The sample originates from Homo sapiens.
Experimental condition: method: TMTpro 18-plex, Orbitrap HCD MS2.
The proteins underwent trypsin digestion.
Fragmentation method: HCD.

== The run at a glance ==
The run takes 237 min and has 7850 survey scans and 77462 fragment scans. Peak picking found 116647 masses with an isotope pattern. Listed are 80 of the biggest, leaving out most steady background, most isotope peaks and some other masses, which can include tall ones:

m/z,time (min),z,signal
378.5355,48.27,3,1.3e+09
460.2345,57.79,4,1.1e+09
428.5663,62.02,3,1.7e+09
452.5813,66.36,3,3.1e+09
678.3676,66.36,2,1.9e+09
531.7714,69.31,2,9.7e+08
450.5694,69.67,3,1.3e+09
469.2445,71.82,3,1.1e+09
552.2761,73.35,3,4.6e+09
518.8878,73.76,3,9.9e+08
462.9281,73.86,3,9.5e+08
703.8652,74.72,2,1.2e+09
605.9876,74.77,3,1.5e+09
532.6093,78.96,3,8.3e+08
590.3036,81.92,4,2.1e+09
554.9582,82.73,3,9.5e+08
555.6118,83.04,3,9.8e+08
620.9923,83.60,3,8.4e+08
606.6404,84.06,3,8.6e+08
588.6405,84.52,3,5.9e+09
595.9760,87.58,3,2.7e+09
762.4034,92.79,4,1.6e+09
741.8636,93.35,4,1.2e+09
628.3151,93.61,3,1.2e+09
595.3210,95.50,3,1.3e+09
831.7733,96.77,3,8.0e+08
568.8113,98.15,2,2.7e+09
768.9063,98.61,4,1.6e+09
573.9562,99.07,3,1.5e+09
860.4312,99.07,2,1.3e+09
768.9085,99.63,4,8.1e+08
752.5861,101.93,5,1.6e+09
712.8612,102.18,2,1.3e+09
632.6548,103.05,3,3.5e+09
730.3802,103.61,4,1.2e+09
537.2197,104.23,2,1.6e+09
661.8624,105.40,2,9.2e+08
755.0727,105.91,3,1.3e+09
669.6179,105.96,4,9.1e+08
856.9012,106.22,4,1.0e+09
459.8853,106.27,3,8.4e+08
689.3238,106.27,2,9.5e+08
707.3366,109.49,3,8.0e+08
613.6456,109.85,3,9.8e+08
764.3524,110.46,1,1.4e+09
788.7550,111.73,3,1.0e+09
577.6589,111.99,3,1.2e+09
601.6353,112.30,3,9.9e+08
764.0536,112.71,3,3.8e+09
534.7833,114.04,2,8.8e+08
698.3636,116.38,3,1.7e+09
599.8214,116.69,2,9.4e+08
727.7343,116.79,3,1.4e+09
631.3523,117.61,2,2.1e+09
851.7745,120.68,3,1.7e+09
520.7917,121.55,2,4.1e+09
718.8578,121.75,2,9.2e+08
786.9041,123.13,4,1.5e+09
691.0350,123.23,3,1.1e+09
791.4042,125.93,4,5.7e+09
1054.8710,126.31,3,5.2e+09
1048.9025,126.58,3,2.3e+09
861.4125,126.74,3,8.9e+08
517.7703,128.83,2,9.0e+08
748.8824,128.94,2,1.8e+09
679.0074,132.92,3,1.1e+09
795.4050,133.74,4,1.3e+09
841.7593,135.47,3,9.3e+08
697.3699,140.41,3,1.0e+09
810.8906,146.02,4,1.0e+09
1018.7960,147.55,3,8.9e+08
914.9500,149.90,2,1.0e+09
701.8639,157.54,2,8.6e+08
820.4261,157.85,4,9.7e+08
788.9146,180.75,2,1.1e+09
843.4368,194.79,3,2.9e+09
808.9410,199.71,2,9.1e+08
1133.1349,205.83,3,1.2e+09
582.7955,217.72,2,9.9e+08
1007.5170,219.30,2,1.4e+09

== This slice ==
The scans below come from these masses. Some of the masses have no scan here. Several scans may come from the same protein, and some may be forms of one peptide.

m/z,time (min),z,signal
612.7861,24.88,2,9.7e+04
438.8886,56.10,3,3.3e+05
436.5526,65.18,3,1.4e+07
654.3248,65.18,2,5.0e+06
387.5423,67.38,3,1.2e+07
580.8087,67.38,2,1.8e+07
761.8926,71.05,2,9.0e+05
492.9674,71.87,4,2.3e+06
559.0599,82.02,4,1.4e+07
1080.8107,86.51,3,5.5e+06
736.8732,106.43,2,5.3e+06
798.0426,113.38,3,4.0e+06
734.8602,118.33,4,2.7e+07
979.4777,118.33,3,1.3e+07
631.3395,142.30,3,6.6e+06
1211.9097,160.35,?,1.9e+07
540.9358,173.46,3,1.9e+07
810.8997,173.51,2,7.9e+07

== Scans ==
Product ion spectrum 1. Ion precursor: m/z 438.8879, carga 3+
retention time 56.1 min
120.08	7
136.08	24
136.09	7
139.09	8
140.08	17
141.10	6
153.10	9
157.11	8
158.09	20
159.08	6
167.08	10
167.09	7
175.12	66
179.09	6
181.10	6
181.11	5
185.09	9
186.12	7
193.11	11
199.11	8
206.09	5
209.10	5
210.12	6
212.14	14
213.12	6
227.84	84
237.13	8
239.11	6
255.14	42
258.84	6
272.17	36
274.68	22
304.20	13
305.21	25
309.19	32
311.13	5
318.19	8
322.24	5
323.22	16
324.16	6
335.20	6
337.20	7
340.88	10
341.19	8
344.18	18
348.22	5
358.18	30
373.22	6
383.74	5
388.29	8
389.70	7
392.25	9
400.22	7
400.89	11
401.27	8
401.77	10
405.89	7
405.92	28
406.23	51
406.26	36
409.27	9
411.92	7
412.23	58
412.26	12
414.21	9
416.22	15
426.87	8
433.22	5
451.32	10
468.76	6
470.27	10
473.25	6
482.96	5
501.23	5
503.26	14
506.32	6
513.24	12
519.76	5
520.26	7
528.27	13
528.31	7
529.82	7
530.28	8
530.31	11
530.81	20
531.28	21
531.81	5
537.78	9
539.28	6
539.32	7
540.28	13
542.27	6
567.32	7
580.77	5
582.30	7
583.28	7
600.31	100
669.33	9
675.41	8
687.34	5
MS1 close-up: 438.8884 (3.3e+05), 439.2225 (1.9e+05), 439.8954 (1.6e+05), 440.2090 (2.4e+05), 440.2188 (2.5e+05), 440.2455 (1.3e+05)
Assignment: [+304.2071]-SRS[+79.9663]PSGSPR, 98%
What each peak is: {"157.11": "y1-H2O", "158.09": "y1-NH3", "175.12": "y1", "255.14": "y2-NH3", "272.17": "y2", "274.68": "b2^2", "305.21": "intact tag", "309.19": "b3-H3PO4^2", "341.19": "y3-H2O", "358.18": "b3^2", "392.25": "b1", "406.23": "p-H3PO4^3", "416.22": "y4", "473.25": "b7-H3PO4^2", "503.26": "y5", "513.24": "b7-H2O^2", "582.30": "y6-H2O", "583.28": "y6-NH3", "600.31": "y6", "669.33": "y7-H3PO4"}

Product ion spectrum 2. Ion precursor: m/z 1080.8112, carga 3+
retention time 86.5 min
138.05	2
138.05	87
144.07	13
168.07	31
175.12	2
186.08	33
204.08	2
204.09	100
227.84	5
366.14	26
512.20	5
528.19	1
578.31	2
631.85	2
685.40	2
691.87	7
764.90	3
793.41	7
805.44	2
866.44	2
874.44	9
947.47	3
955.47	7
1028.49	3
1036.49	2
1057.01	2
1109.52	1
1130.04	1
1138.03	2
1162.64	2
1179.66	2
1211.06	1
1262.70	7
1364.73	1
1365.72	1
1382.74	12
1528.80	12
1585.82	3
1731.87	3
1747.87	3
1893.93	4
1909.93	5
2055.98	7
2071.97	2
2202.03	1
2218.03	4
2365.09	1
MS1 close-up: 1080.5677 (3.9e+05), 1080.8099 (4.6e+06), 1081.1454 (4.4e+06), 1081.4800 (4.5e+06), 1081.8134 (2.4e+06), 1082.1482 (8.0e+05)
Assignment: [+304.2071]-GTDNITVR plus an N-glycan near 2061 Da; its composition is open, 90%
What each peak is: {"138.05": "oxonium HexNAc fragment", "144.07": "oxonium HexNAc fragment", "168.07": "oxonium HexNAc-2H2O", "175.12": "y1", "186.08": "oxonium HexNAc-H2O", "204.09": "oxonium HexNAc", "366.14": "oxonium HexHexNAc", "512.20": "oxonium HexHexNAcFuc", "528.19": "oxonium Hex2HexNAc", "578.31": "b3", "691.87": "Y1^2", "764.90": "Y1+Fuc^2", "793.41": "Y2^2", "805.44": "b5", "866.44": "Y2+Fuc^2", "874.44": "Y3^2", "955.47": "Y4^2", "1036.49": "Y5^2", "1179.66": "Y0", "1382.74": "Y1", "1528.80": "Y1+Fuc", "1585.82": "Y2", "1731.87": "Y2+Fuc", "1747.87": "Y3", "1909.93": "Y4", "2071.97": "Y5"}

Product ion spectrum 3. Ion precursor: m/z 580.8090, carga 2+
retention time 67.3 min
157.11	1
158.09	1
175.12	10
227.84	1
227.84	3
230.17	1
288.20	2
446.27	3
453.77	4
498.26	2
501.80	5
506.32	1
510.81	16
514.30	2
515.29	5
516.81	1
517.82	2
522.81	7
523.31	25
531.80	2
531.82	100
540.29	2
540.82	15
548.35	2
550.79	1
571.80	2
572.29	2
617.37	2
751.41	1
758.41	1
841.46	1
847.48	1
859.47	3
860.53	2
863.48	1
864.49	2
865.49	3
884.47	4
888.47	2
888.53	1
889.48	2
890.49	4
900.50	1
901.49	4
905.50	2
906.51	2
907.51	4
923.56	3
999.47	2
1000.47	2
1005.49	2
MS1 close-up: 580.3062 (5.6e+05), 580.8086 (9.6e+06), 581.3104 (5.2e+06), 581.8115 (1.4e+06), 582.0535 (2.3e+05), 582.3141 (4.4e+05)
Assignment: [+304.2071]-SRS[+79.9663]ASLR, 90%
What each peak is: {"157.11": "y1-H2O", "158.09": "y1-NH3", "175.12": "y1", "288.20": "y2", "446.27": "y4", "515.29": "y5-H3PO4", "531.82": "p-H3PO4^2", "548.35": "b2", "571.80": "p-H2O^2", "572.29": "p-NH3^2", "617.37": "b3-H3PO4", "888.53": "b6-H3PO4"}

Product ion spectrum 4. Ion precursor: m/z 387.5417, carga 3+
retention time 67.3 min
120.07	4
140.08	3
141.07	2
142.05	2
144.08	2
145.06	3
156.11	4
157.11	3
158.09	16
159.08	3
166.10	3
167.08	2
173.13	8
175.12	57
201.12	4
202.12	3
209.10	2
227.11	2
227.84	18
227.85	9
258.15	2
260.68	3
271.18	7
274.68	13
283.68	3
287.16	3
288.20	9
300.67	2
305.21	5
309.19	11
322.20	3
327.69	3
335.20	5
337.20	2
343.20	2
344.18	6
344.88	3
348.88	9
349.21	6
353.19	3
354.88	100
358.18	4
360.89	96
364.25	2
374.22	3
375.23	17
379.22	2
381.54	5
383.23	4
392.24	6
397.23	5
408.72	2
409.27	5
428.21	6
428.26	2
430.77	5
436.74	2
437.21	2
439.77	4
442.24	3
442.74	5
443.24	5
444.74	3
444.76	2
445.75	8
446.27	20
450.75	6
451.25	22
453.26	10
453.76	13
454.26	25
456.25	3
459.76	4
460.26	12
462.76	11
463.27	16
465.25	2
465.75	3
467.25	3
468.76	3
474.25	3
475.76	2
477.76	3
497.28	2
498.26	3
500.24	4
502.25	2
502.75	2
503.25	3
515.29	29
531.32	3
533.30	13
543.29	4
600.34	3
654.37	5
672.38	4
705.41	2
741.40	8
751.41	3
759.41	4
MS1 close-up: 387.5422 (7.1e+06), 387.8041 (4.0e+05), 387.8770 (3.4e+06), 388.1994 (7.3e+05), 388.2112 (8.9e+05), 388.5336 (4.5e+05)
The same neutral mass as scan 3, in a different charge state and at about the same time. Recurring here: scan 3's y1, y2 and y4.
Assignment: [+304.2071]-SRS[+79.9663]ASLR, 98%
What each peak is: {"157.11": "y1-H2O", "158.09": "y1-NH3", "175.12": "y1", "258.15": "y5-H3PO4^2", "271.18": "y2-NH3", "274.68": "b2^2", "288.20": "y2", "305.21": "intact tag", "309.19": "b3-H3PO4^2", "354.88": "p-H3PO4^3", "358.18": "b3^2", "364.25": "a1", "375.23": "y3", "381.54": "p-H2O^3", "392.24": "b1", "428.21": "b5-H2O^2", "428.26": "y4-H2O", "437.21": "b5^2", "444.76": "b6-H3PO4^2", "446.27": "y4", "515.29": "y5-H3PO4", "531.32": "b2-NH3"}

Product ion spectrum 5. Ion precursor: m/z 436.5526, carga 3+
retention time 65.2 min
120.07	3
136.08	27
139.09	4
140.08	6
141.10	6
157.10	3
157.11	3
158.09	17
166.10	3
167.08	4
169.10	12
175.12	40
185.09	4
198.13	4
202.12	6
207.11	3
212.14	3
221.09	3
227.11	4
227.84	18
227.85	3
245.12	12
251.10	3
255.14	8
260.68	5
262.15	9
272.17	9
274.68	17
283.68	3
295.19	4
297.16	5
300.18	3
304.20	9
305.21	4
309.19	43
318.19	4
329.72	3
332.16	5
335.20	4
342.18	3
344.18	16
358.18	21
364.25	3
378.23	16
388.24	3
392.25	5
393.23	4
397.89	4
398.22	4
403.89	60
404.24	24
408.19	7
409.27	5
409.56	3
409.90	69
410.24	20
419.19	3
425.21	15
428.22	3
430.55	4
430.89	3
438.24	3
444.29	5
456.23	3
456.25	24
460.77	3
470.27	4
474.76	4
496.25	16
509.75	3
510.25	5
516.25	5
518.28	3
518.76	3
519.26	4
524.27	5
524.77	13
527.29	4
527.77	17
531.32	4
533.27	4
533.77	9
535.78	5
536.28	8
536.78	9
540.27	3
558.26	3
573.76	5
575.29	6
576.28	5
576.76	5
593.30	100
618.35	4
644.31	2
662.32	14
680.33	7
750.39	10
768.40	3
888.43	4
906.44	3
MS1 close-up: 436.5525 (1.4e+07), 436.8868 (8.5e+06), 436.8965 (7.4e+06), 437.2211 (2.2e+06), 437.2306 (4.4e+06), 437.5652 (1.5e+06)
Assignment: [+304.2071]-SRS[+79.9663]PAYSR, 99%
What each peak is: {"136.08": "imm Y", "141.10": "int(PA-CO)", "157.11": "y1-H2O", "158.09": "y1-NH3", "169.10": "int(PA)", "175.12": "y1", "245.12": "y2-NH3", "251.10": "int(YS)", "262.15": "y2", "274.68": "b2^2", "297.16": "y5^2", "305.21": "intact tag", "309.19": "b3-H3PO4^2", "332.16": "int(PAY)", "358.18": "b3^2", "364.25": "a1", "392.25": "b1", "393.23": "b5-H3PO4^2", "403.89": "p-H3PO4^3", "408.19": "y3-NH3", "419.19": "int(PAYS)", "425.21": "y3", "430.55": "p-H2O^3", "474.76": "b6-H3PO4^2", "496.25": "y4", "518.28": "b7-H3PO4^2", "531.32": "b2-NH3", "558.26": "b7-H2O^2", "575.29": "y5-H2O", "576.28": "y5-NH3", "593.30": "y5", "662.32": "y6-H3PO4"}

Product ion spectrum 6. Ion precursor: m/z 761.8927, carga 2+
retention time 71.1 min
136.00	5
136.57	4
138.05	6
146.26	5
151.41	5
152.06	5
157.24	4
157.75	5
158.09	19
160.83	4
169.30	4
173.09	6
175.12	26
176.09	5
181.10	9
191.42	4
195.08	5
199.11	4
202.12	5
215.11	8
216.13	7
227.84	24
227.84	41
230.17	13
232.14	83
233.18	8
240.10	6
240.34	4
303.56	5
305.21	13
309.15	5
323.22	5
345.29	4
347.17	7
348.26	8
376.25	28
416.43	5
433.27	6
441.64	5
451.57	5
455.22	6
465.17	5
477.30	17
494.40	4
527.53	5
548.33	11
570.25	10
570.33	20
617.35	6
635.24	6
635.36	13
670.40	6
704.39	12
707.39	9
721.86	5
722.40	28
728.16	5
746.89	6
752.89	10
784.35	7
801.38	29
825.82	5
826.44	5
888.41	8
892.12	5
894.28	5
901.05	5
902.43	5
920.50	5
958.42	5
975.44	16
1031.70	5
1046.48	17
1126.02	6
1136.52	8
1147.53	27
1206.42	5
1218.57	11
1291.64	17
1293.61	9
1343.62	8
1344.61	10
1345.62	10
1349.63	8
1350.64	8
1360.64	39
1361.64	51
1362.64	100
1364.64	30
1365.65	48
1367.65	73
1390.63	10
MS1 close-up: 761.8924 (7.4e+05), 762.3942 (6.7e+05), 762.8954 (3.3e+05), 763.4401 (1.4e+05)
Assignment: [+304.2071]-ATASSPTQQDGR, 99%
What each peak is: {"158.09": "y1-NH3", "175.12": "y1", "215.11": "y2-NH3", "232.14": "y2", "305.21": "intact tag", "347.17": "y3", "348.26": "a1", "376.25": "b1", "455.22": "int(PTQQ)", "477.30": "b2", "548.33": "b3", "570.25": "int(PTQQD)", "617.35": "b4-H2O", "635.36": "b4", "704.39": "b5-H2O", "722.40": "b5", "752.89": "p-H2O^2", "784.35": "y7-NH3", "801.38": "y7", "888.41": "y8", "920.50": "b7", "958.42": "y9-NH3", "975.44": "y9", "1046.48": "y10", "1147.53": "y11", "1291.64": "b10"}

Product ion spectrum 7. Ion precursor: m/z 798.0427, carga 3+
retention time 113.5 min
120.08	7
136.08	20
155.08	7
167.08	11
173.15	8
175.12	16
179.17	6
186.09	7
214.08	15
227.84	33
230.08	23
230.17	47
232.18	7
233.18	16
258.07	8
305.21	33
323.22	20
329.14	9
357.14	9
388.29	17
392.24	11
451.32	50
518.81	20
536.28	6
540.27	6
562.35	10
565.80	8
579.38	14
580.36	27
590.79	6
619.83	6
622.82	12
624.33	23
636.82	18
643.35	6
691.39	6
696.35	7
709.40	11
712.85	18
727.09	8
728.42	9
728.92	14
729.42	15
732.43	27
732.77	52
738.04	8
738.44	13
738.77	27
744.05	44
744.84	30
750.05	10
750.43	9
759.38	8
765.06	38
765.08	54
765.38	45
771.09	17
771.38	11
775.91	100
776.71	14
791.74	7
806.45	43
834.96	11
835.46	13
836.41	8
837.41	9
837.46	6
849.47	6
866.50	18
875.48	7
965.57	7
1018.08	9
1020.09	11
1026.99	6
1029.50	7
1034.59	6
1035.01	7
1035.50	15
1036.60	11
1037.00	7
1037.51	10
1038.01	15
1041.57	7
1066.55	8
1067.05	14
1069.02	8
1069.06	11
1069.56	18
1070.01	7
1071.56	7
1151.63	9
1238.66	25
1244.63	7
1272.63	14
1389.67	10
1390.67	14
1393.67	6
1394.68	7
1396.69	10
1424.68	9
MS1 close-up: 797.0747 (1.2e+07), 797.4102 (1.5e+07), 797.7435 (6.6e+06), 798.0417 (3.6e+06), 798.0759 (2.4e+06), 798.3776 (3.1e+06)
Assignment: [+304.2071]-RFGEYNSNM[+15.9949]S[+79.9663]PEEK[+304.2071], 99%
What each peak is: {"120.08": "imm F", "136.08": "imm Y", "305.21": "intact tag", "451.32": "y1", "536.28": "b6^2", "562.35": "y2-H2O", "580.36": "y2", "636.82": "b8^2", "691.39": "y3-H2O", "709.40": "y3", "744.84": "b10-H3PO4^2", "765.38": "p-H3PO4^3", "776.71": "p-CH4SO^3", "806.45": "y4", "875.48": "y5-H3PO4", "1071.56": "b6", "1244.63": "a8", "1272.63": "b8"}

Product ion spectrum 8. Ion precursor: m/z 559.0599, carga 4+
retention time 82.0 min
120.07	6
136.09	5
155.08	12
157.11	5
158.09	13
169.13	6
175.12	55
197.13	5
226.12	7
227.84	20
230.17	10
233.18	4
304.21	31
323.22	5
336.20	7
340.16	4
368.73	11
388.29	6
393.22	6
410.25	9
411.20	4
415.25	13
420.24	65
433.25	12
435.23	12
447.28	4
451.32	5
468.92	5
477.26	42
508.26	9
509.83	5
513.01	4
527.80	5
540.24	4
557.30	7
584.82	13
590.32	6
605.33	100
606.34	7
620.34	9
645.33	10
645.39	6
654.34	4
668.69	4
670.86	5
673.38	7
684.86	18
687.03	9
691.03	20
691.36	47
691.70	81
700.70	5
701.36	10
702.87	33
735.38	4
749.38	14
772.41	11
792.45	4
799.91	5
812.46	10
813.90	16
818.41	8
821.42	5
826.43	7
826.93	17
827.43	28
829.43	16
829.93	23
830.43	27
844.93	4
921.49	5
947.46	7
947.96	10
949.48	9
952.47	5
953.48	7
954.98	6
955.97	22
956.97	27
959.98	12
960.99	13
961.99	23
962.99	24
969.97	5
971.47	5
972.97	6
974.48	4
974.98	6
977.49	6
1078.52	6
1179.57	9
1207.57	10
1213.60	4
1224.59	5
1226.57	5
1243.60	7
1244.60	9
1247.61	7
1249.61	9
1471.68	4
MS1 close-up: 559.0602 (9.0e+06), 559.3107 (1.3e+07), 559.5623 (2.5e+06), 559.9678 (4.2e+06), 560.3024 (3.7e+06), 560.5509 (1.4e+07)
Assignment: [+304.2071]-DGPVRPQNAEEEK[+304.2071]R, 99%
What each peak is: {"157.11": "y1-H2O", "158.09": "y1-NH3", "175.12": "y1", "304.21": "y2^2", "340.16": "int(PQN)", "368.73": "y3^2", "410.25": "int(GPVR)", "411.20": "int(PQNA)", "415.25": "b5^2", "420.24": "b1", "433.25": "y4^2", "468.92": "y9^3", "477.26": "b2", "527.80": "b7^2", "540.24": "int(PQNAE)", "584.82": "b8^2", "590.32": "y7^2", "605.33": "y13^3", "620.34": "b9^2", "645.39": "a4", "654.34": "y8^2", "673.38": "b4", "684.86": "b10^2", "687.03": "b13^3", "702.87": "y9^2", "749.38": "b11^2", "772.41": "y10-NH3^2", "812.46": "b5-NH3", "813.90": "b12^2"}

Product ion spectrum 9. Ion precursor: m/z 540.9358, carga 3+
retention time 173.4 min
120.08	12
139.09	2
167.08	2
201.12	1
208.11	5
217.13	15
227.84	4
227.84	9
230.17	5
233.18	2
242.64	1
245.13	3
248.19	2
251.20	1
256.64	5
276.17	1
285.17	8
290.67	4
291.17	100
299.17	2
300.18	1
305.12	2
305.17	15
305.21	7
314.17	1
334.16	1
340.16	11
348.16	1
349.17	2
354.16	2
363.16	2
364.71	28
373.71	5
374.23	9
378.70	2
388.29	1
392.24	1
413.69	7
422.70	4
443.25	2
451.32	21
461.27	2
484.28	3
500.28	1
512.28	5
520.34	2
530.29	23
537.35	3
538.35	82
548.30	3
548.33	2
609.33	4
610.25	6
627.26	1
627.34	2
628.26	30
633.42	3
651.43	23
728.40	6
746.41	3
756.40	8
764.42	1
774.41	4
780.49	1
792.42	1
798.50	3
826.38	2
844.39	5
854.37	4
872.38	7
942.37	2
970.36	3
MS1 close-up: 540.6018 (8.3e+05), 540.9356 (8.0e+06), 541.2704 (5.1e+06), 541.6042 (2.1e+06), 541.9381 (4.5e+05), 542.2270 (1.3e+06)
Assignment: [+304.2071]-SS[+79.9663]S[+79.9663]PFLSK[+304.2071], 90% or [+304.2071]-S[+79.9663]SS[+79.9663]PFLSK[+304.2071], 5%
The doubt is over which residue is modified.
What each peak is for the leading candidate: {"120.08": "imm F", "305.21": "intact tag", "392.24": "b1", "451.32": "y1", "461.27": "b2-H3PO4", "520.34": "y2-H2O", "538.35": "y2", "628.26": "b3-H3PO4", "633.42": "y3-H2O", "651.43": "y3", "780.49": "y4-H2O", "798.50": "y4", "872.38": "b5-H3PO4", "942.37": "a5", "970.36": "b5"}

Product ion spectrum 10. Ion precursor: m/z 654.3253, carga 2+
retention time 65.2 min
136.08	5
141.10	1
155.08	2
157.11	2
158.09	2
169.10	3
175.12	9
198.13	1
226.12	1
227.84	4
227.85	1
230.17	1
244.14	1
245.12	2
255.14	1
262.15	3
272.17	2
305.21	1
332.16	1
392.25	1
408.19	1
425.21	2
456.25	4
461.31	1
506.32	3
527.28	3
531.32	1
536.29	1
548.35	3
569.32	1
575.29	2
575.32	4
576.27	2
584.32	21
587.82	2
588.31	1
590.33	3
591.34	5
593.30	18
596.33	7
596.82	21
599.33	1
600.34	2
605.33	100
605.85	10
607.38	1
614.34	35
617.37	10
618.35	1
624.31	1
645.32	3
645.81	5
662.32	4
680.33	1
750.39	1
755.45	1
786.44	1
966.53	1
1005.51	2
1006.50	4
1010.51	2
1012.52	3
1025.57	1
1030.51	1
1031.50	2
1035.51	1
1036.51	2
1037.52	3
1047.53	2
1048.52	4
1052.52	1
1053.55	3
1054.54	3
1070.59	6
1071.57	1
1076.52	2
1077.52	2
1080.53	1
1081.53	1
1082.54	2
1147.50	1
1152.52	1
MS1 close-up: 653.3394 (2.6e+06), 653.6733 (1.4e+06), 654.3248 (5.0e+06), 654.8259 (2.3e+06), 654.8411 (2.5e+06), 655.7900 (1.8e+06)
Same neutral mass as scan 5, in a different charge state and at about the same time. Shared peaks include that scan's b1, y1, y2, y3 and y5.
Assignment: [+304.2071]-SRS[+79.9663]PAYSR, 99%
What each peak is: {"136.08": "imm Y", "141.10": "int(PA-CO)", "157.11": "y1-H2O", "158.09": "y1-NH3", "169.10": "int(PA)", "175.12": "y1", "244.14": "y2-H2O", "245.12": "y2-NH3", "262.15": "y2", "305.21": "intact tag", "332.16": "int(PAY)", "392.25": "b1", "408.19": "y3-NH3", "425.21": "y3", "531.32": "b2-NH3", "548.35": "b2", "575.29": "y5-H2O", "576.27": "y5-NH3", "593.30": "y5", "605.33": "p-H3PO4^2", "617.37": "b3-H3PO4", "645.32": "p-H2O^2", "645.81": "p-NH3^2", "662.32": "y6-H3PO4"}

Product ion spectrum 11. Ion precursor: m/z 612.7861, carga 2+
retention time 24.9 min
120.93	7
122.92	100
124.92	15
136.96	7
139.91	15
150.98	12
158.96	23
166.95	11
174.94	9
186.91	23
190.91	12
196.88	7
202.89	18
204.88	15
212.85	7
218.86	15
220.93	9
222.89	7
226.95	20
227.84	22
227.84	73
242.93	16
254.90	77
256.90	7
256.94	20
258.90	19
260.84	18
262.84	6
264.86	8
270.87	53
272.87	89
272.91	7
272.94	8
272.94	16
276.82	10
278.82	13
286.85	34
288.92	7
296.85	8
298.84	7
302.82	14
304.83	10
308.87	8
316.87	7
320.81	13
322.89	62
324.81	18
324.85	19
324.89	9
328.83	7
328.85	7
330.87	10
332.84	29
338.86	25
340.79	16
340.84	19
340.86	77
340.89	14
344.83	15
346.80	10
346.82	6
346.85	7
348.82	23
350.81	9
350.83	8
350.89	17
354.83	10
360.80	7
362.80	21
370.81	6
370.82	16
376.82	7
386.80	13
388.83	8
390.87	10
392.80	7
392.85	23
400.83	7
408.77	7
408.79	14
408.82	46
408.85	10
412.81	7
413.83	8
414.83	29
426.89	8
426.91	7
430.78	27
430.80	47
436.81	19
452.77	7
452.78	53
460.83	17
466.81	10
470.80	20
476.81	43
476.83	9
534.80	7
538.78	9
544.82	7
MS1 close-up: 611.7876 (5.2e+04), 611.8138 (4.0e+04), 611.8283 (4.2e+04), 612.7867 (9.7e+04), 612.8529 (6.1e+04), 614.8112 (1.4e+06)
Assignment: unassigned

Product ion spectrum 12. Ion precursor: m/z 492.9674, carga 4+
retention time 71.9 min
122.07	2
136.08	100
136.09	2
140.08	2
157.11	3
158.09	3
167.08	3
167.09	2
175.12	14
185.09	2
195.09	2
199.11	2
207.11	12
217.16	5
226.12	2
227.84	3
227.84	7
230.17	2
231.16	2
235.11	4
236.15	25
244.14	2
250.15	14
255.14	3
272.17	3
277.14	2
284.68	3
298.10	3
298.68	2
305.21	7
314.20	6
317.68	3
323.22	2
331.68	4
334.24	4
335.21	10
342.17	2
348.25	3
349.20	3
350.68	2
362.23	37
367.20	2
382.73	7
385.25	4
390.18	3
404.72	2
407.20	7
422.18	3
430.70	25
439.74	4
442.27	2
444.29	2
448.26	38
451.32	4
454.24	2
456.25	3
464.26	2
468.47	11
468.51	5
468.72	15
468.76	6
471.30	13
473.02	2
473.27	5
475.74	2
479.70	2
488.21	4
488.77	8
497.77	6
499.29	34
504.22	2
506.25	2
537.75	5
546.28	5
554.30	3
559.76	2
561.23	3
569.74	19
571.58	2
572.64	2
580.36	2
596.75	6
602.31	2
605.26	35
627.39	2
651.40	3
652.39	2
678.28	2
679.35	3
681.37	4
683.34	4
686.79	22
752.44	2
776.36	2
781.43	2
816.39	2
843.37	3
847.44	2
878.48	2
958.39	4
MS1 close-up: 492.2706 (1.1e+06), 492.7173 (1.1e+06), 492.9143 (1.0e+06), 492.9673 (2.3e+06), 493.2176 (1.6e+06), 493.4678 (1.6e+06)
Assignment: [+304.2071]-GHYAYDC[+57.0215]HRYS[+79.9663]R, 25%
What each peak is: {"136.08": "imm Y", "157.11": "y1-H2O", "158.09": "y1-NH3", "175.12": "y1", "207.11": "int(YA-CO)", "235.11": "int(YA)", "244.14": "y2-H3PO4", "250.15": "b2^2", "298.10": "int(C[+57.0215]H)", "305.21": "intact tag", "331.68": "b3^2", "334.24": "a1", "350.68": "y5-H3PO4^2", "362.23": "b1", "367.20": "b4^2", "407.20": "y3-H3PO4", "430.70": "y6-H3PO4^2", "468.47": "p-H3PO4^4", "468.72": "p-H3PO4^4+i", "471.30": "a2", "488.21": "y7-H3PO4^2", "499.29": "b2", "506.25": "b6^2", "569.74": "y8-H3PO4^2", "605.26": "y9-H3PO4^2", "686.79": "y10-H3PO4^2"}

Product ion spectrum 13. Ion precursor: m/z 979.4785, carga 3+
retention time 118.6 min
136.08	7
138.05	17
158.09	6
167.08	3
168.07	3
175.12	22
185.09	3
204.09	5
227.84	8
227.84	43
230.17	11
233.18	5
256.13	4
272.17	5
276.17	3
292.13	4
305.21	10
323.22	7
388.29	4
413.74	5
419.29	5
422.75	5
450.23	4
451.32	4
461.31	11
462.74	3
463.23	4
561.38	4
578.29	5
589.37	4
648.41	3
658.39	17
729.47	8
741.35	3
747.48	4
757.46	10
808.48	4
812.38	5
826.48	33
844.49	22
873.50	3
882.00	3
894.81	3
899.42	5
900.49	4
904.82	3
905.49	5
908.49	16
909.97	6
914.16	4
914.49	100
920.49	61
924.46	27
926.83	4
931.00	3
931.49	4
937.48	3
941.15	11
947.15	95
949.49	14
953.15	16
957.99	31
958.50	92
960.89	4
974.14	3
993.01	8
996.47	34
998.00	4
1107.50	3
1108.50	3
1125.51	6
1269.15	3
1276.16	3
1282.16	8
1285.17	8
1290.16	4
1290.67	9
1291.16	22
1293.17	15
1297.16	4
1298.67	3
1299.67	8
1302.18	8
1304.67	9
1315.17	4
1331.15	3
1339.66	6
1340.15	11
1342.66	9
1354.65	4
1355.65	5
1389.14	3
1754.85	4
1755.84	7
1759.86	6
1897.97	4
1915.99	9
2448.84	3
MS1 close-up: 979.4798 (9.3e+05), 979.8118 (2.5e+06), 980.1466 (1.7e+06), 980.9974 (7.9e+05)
Assignment: [+304.2071]-RQS[+79.9663]VS[+79.9663]PPYK[+304.2071]EPSAYQSSTR, 90% or [+304.2071]-RQS[+79.9663]VSPPY[+79.9663]K[+304.2071]EPSAYQSSTR, 10%
The doubt is over which residue is modified.
What each peak is for the leading candidate: {"136.08": "imm Y", "158.09": "y1-NH3", "175.12": "y1", "256.13": "int(PSA)", "276.17": "y2", "305.21": "intact tag", "450.23": "y4", "461.31": "b1", "462.74": "b5-H3PO4^2", "561.38": "a2", "578.29": "y5", "589.37": "b2", "658.39": "b3-H3PO4", "741.35": "y6", "757.46": "b4-H3PO4", "812.38": "y7", "899.42": "y8", "924.46": "b5-H3PO4", "957.99": "y14^2", "996.47": "y9", "1107.50": "y10-H2O", "1108.50": "y10-H2O+i", "1125.51": "y10"}

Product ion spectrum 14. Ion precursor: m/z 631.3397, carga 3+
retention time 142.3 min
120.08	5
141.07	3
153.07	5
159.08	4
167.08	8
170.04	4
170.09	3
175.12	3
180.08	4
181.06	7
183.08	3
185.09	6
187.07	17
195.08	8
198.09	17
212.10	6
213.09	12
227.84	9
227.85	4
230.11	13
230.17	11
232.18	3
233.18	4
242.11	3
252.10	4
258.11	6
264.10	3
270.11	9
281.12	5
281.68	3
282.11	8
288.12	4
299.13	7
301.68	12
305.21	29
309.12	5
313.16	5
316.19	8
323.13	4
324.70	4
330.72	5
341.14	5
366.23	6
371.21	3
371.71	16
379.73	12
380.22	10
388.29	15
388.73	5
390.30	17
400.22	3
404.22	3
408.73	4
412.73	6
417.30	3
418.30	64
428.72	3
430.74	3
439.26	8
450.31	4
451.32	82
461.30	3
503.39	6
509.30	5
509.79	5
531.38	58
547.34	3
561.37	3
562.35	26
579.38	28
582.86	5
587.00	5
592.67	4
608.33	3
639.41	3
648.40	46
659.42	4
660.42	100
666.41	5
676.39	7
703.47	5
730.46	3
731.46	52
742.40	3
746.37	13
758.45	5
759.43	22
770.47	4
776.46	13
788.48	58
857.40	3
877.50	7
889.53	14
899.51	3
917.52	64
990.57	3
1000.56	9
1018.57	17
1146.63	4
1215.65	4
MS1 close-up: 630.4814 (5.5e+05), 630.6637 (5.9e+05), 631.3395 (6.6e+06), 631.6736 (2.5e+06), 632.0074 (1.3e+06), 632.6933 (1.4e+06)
Assignment: [+304.2071]-LIEAGETQS[+79.9663]QK[+304.2071], 99%
What each peak is: {"159.08": "int(GE-CO)", "187.07": "int(GE)", "212.10": "int(TQ-H2O)", "230.11": "int(TQ)", "258.11": "int(EAG)", "270.11": "int(GET-H2O)", "281.68": "y2-NH3^2", "288.12": "int(GET)", "305.21": "intact tag", "324.70": "y3-H3PO4^2", "388.73": "y4-H3PO4^2", "390.30": "a1", "418.30": "b1", "428.72": "y4-H2O^2", "439.26": "y5-H3PO4^2", "451.32": "y1", "503.39": "a2", "531.38": "b2", "561.37": "y2-H2O", "562.35": "y2-NH3", "579.38": "y2", "648.40": "y3-H3PO4", "660.42": "b3", "703.47": "a4", "731.46": "b4", "746.37": "y3", "770.47": "b5-H2O", "776.46": "y4-H3PO4", "788.48": "b5", "857.40": "y4-NH3", "877.50": "y5-H3PO4", "889.53": "a6", "899.51": "b6-H2O", "917.52": "b6", "990.57": "a7", "1000.56": "b7-H2O", "1018.57": "b7", "1146.63": "b8", "1215.65": "b9-H3PO4"}

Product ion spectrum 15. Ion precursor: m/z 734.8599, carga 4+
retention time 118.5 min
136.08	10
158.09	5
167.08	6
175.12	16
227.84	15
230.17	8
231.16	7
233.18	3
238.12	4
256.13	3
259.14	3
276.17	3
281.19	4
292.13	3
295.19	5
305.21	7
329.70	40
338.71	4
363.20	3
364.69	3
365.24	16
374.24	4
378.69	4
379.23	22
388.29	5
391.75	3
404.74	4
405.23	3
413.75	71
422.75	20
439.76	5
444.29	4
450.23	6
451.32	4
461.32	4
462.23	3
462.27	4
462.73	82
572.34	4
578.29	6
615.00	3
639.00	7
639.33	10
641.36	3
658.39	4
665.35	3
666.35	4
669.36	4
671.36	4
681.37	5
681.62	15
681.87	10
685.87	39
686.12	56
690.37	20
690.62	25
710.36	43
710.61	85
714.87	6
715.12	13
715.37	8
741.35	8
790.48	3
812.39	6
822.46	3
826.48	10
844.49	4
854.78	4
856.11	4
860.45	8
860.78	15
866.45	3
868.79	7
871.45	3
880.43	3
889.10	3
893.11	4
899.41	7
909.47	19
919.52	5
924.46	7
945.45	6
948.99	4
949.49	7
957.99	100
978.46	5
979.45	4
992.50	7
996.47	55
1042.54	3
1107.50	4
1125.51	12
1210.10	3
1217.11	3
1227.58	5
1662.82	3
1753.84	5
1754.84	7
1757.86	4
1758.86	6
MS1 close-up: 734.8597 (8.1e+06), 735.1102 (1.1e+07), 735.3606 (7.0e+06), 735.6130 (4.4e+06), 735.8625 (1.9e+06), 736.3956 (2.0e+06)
Same neutral mass as scan 13, in a different charge state and at about the same time. Shared peaks include scan 13's y4, y5, y6, y7, y8, y9, y10 and y14^2.
Assignment: [+304.2071]-RQS[+79.9663]VS[+79.9663]PPYK[+304.2071]EPSAYQSSTR, 99%
What each peak is: {"136.08": "imm Y", "158.09": "y1-NH3", "175.12": "y1", "231.16": "b1^2", "238.12": "int(PSA-H2O)", "256.13": "int(PSA)", "259.14": "y2-NH3", "276.17": "y2", "292.13": "int(YQ)", "295.19": "b2^2", "305.21": "intact tag", "329.70": "b3-H3PO4^2", "363.20": "y3", "378.69": "b3^2", "379.23": "b4-H3PO4^2", "450.23": "y4", "461.32": "b1", "462.73": "b5-H3PO4^2", "572.34": "b2-NH3", "578.29": "y5", "639.00": "y14^3", "639.33": "y14^3+i", "658.39": "b3-H3PO4", "710.36": "p-H3PO4^4", "710.61": "p-H3PO4^4+i", "741.35": "y6", "790.48": "int(PPYK[+304.2071])", "812.39": "y7", "822.46": "int(PYK[+304.2071]E)", "899.41": "y8", "909.47": "y13^2", "919.52": "int(PPYK[+304.2071]E)", "924.46": "b5-H3PO4", "948.99": "y14-H2O^2", "949.49": "y14-NH3^2", "957.99": "y14^2", "978.46": "y9-H2O", "979.45": "y9-NH3", "992.50": "y15-H3PO4^2", "996.47": "y9", "1107.50": "y10-H2O", "1125.51": "y10"}

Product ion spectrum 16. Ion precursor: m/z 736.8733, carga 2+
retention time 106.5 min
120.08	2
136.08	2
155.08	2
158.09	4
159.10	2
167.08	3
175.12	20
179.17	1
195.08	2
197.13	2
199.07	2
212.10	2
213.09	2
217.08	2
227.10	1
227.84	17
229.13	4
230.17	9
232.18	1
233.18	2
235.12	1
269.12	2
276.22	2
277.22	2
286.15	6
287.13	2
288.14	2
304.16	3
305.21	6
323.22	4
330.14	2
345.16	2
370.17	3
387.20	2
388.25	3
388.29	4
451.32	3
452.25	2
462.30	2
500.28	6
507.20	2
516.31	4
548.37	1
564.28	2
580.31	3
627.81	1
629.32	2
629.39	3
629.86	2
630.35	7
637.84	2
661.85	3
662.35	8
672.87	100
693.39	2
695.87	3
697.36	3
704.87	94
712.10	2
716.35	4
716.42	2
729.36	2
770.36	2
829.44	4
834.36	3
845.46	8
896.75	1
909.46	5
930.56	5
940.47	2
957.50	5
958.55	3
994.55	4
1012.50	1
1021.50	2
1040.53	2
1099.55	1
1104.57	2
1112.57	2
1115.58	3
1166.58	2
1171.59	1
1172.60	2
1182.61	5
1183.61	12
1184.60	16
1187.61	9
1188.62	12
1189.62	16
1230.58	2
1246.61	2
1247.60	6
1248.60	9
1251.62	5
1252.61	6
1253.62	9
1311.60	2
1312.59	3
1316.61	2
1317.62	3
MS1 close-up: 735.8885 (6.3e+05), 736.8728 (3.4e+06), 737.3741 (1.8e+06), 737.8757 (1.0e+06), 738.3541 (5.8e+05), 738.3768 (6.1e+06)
Assignment: [+304.2071]-M[+15.9949]QLSEIM[+15.9949]ER, 90%
What each peak is: {"158.09": "y1-NH3", "175.12": "y1", "286.15": "y2-H2O", "287.13": "y2-NH3", "304.16": "y2", "305.21": "intact tag", "387.20": "y3-CH4SO", "452.25": "b1", "500.28": "y4-CH4SO", "516.31": "b2-CH4SO", "564.28": "y4", "580.31": "b2", "629.32": "y5-CH4SO", "629.39": "b3-CH4SO", "693.39": "b3", "704.87": "p-CH4SO^2", "716.35": "y6-CH4SO", "716.42": "b4-CH4SO", "829.44": "y7-CH4SO", "845.46": "b5-CH4SO", "909.46": "b5", "957.50": "y8-CH4SO", "958.55": "b6-CH4SO", "1021.50": "y8"}

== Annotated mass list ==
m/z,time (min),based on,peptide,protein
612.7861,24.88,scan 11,no label,-
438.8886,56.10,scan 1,[+304.2071]-SRS[+79.9663]PSGSPR,SRSF7
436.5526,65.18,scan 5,[+304.2071]-SRS[+79.9663]PAYSR,CDK12
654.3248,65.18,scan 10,[+304.2071]-SRS[+79.9663]PAYSR,CDK12
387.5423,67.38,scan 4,[+304.2071]-SRS[+79.9663]ASLR,SRSF7
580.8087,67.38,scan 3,[+304.2071]-SRS[+79.9663]ASLR,SRSF7
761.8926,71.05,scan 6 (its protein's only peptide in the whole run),[+304.2071]-ATASSPTQQDGR,CEP250 (rests on one peptide)
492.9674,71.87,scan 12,[+304.2071]-GHYAYDC[+57.0215]HRYS[+79.9663]R (only a guess),"SRSF7, if the peptide is right"
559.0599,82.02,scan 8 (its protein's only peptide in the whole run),[+304.2071]-DGPVRPQNAEEEK[+304.2071]R,SLC39A7 (rests on one peptide)
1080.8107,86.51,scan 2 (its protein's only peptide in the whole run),"[+304.2071]-GTDNITVR with an N-glycan of about 2061 Da, composition not settled",LSAMP (rests on one peptide)
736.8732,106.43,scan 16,[+304.2071]-M[+15.9949]QLSEIM[+15.9949]ER,NOP14
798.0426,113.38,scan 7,[+304.2071]-RFGEYNSNM[+15.9949]S[+79.9663]PEEK[+304.2071],NOP14
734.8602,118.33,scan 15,[+304.2071]-RQS[+79.9663]VS[+79.9663]PPYK[+304.2071]EPSAYQSSTR,CDK12
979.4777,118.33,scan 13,[+304.2071]-RQS[+79.9663]VS[+79.9663]PPYK[+304.2071]EPSAYQSSTR (site uncertain),CDK12
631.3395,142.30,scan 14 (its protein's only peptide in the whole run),[+304.2071]-LIEAGETQS[+79.9663]QK[+304.2071],TBC1D31 (rests on one peptide)
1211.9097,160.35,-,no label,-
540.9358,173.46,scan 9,[+304.2071]-SS[+79.9663]S[+79.9663]PFLSK[+304.2071] (site uncertain),CDK12
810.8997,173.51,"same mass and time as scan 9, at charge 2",[+304.2071]-SS[+79.9663]S[+79.9663]PFLSK[+304.2071] (site uncertain),CDK12

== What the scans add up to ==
- Scans 1, 3 and 4: 2 peptides of Serine/arginine-rich splicing factor 7 (SRSF7, Q16629). These scans cover residues 171-177 and 221-229 of its 238 residues. Scan 12 may belong here too.
- Scans 5, 9, 10, 13 and 15: 3 peptides of Cyclin-dependent kinase 12 (CDK12, Q9NYV4). These scans cover residues 272-290, 332-339 and 357-364 of its 1490 residues.
- Scans 7 and 16: 2 peptides of Nucleolar protein 14 (NOP14, P78316). These scans cover residues 87-100 and 817-825 of its 857 residues.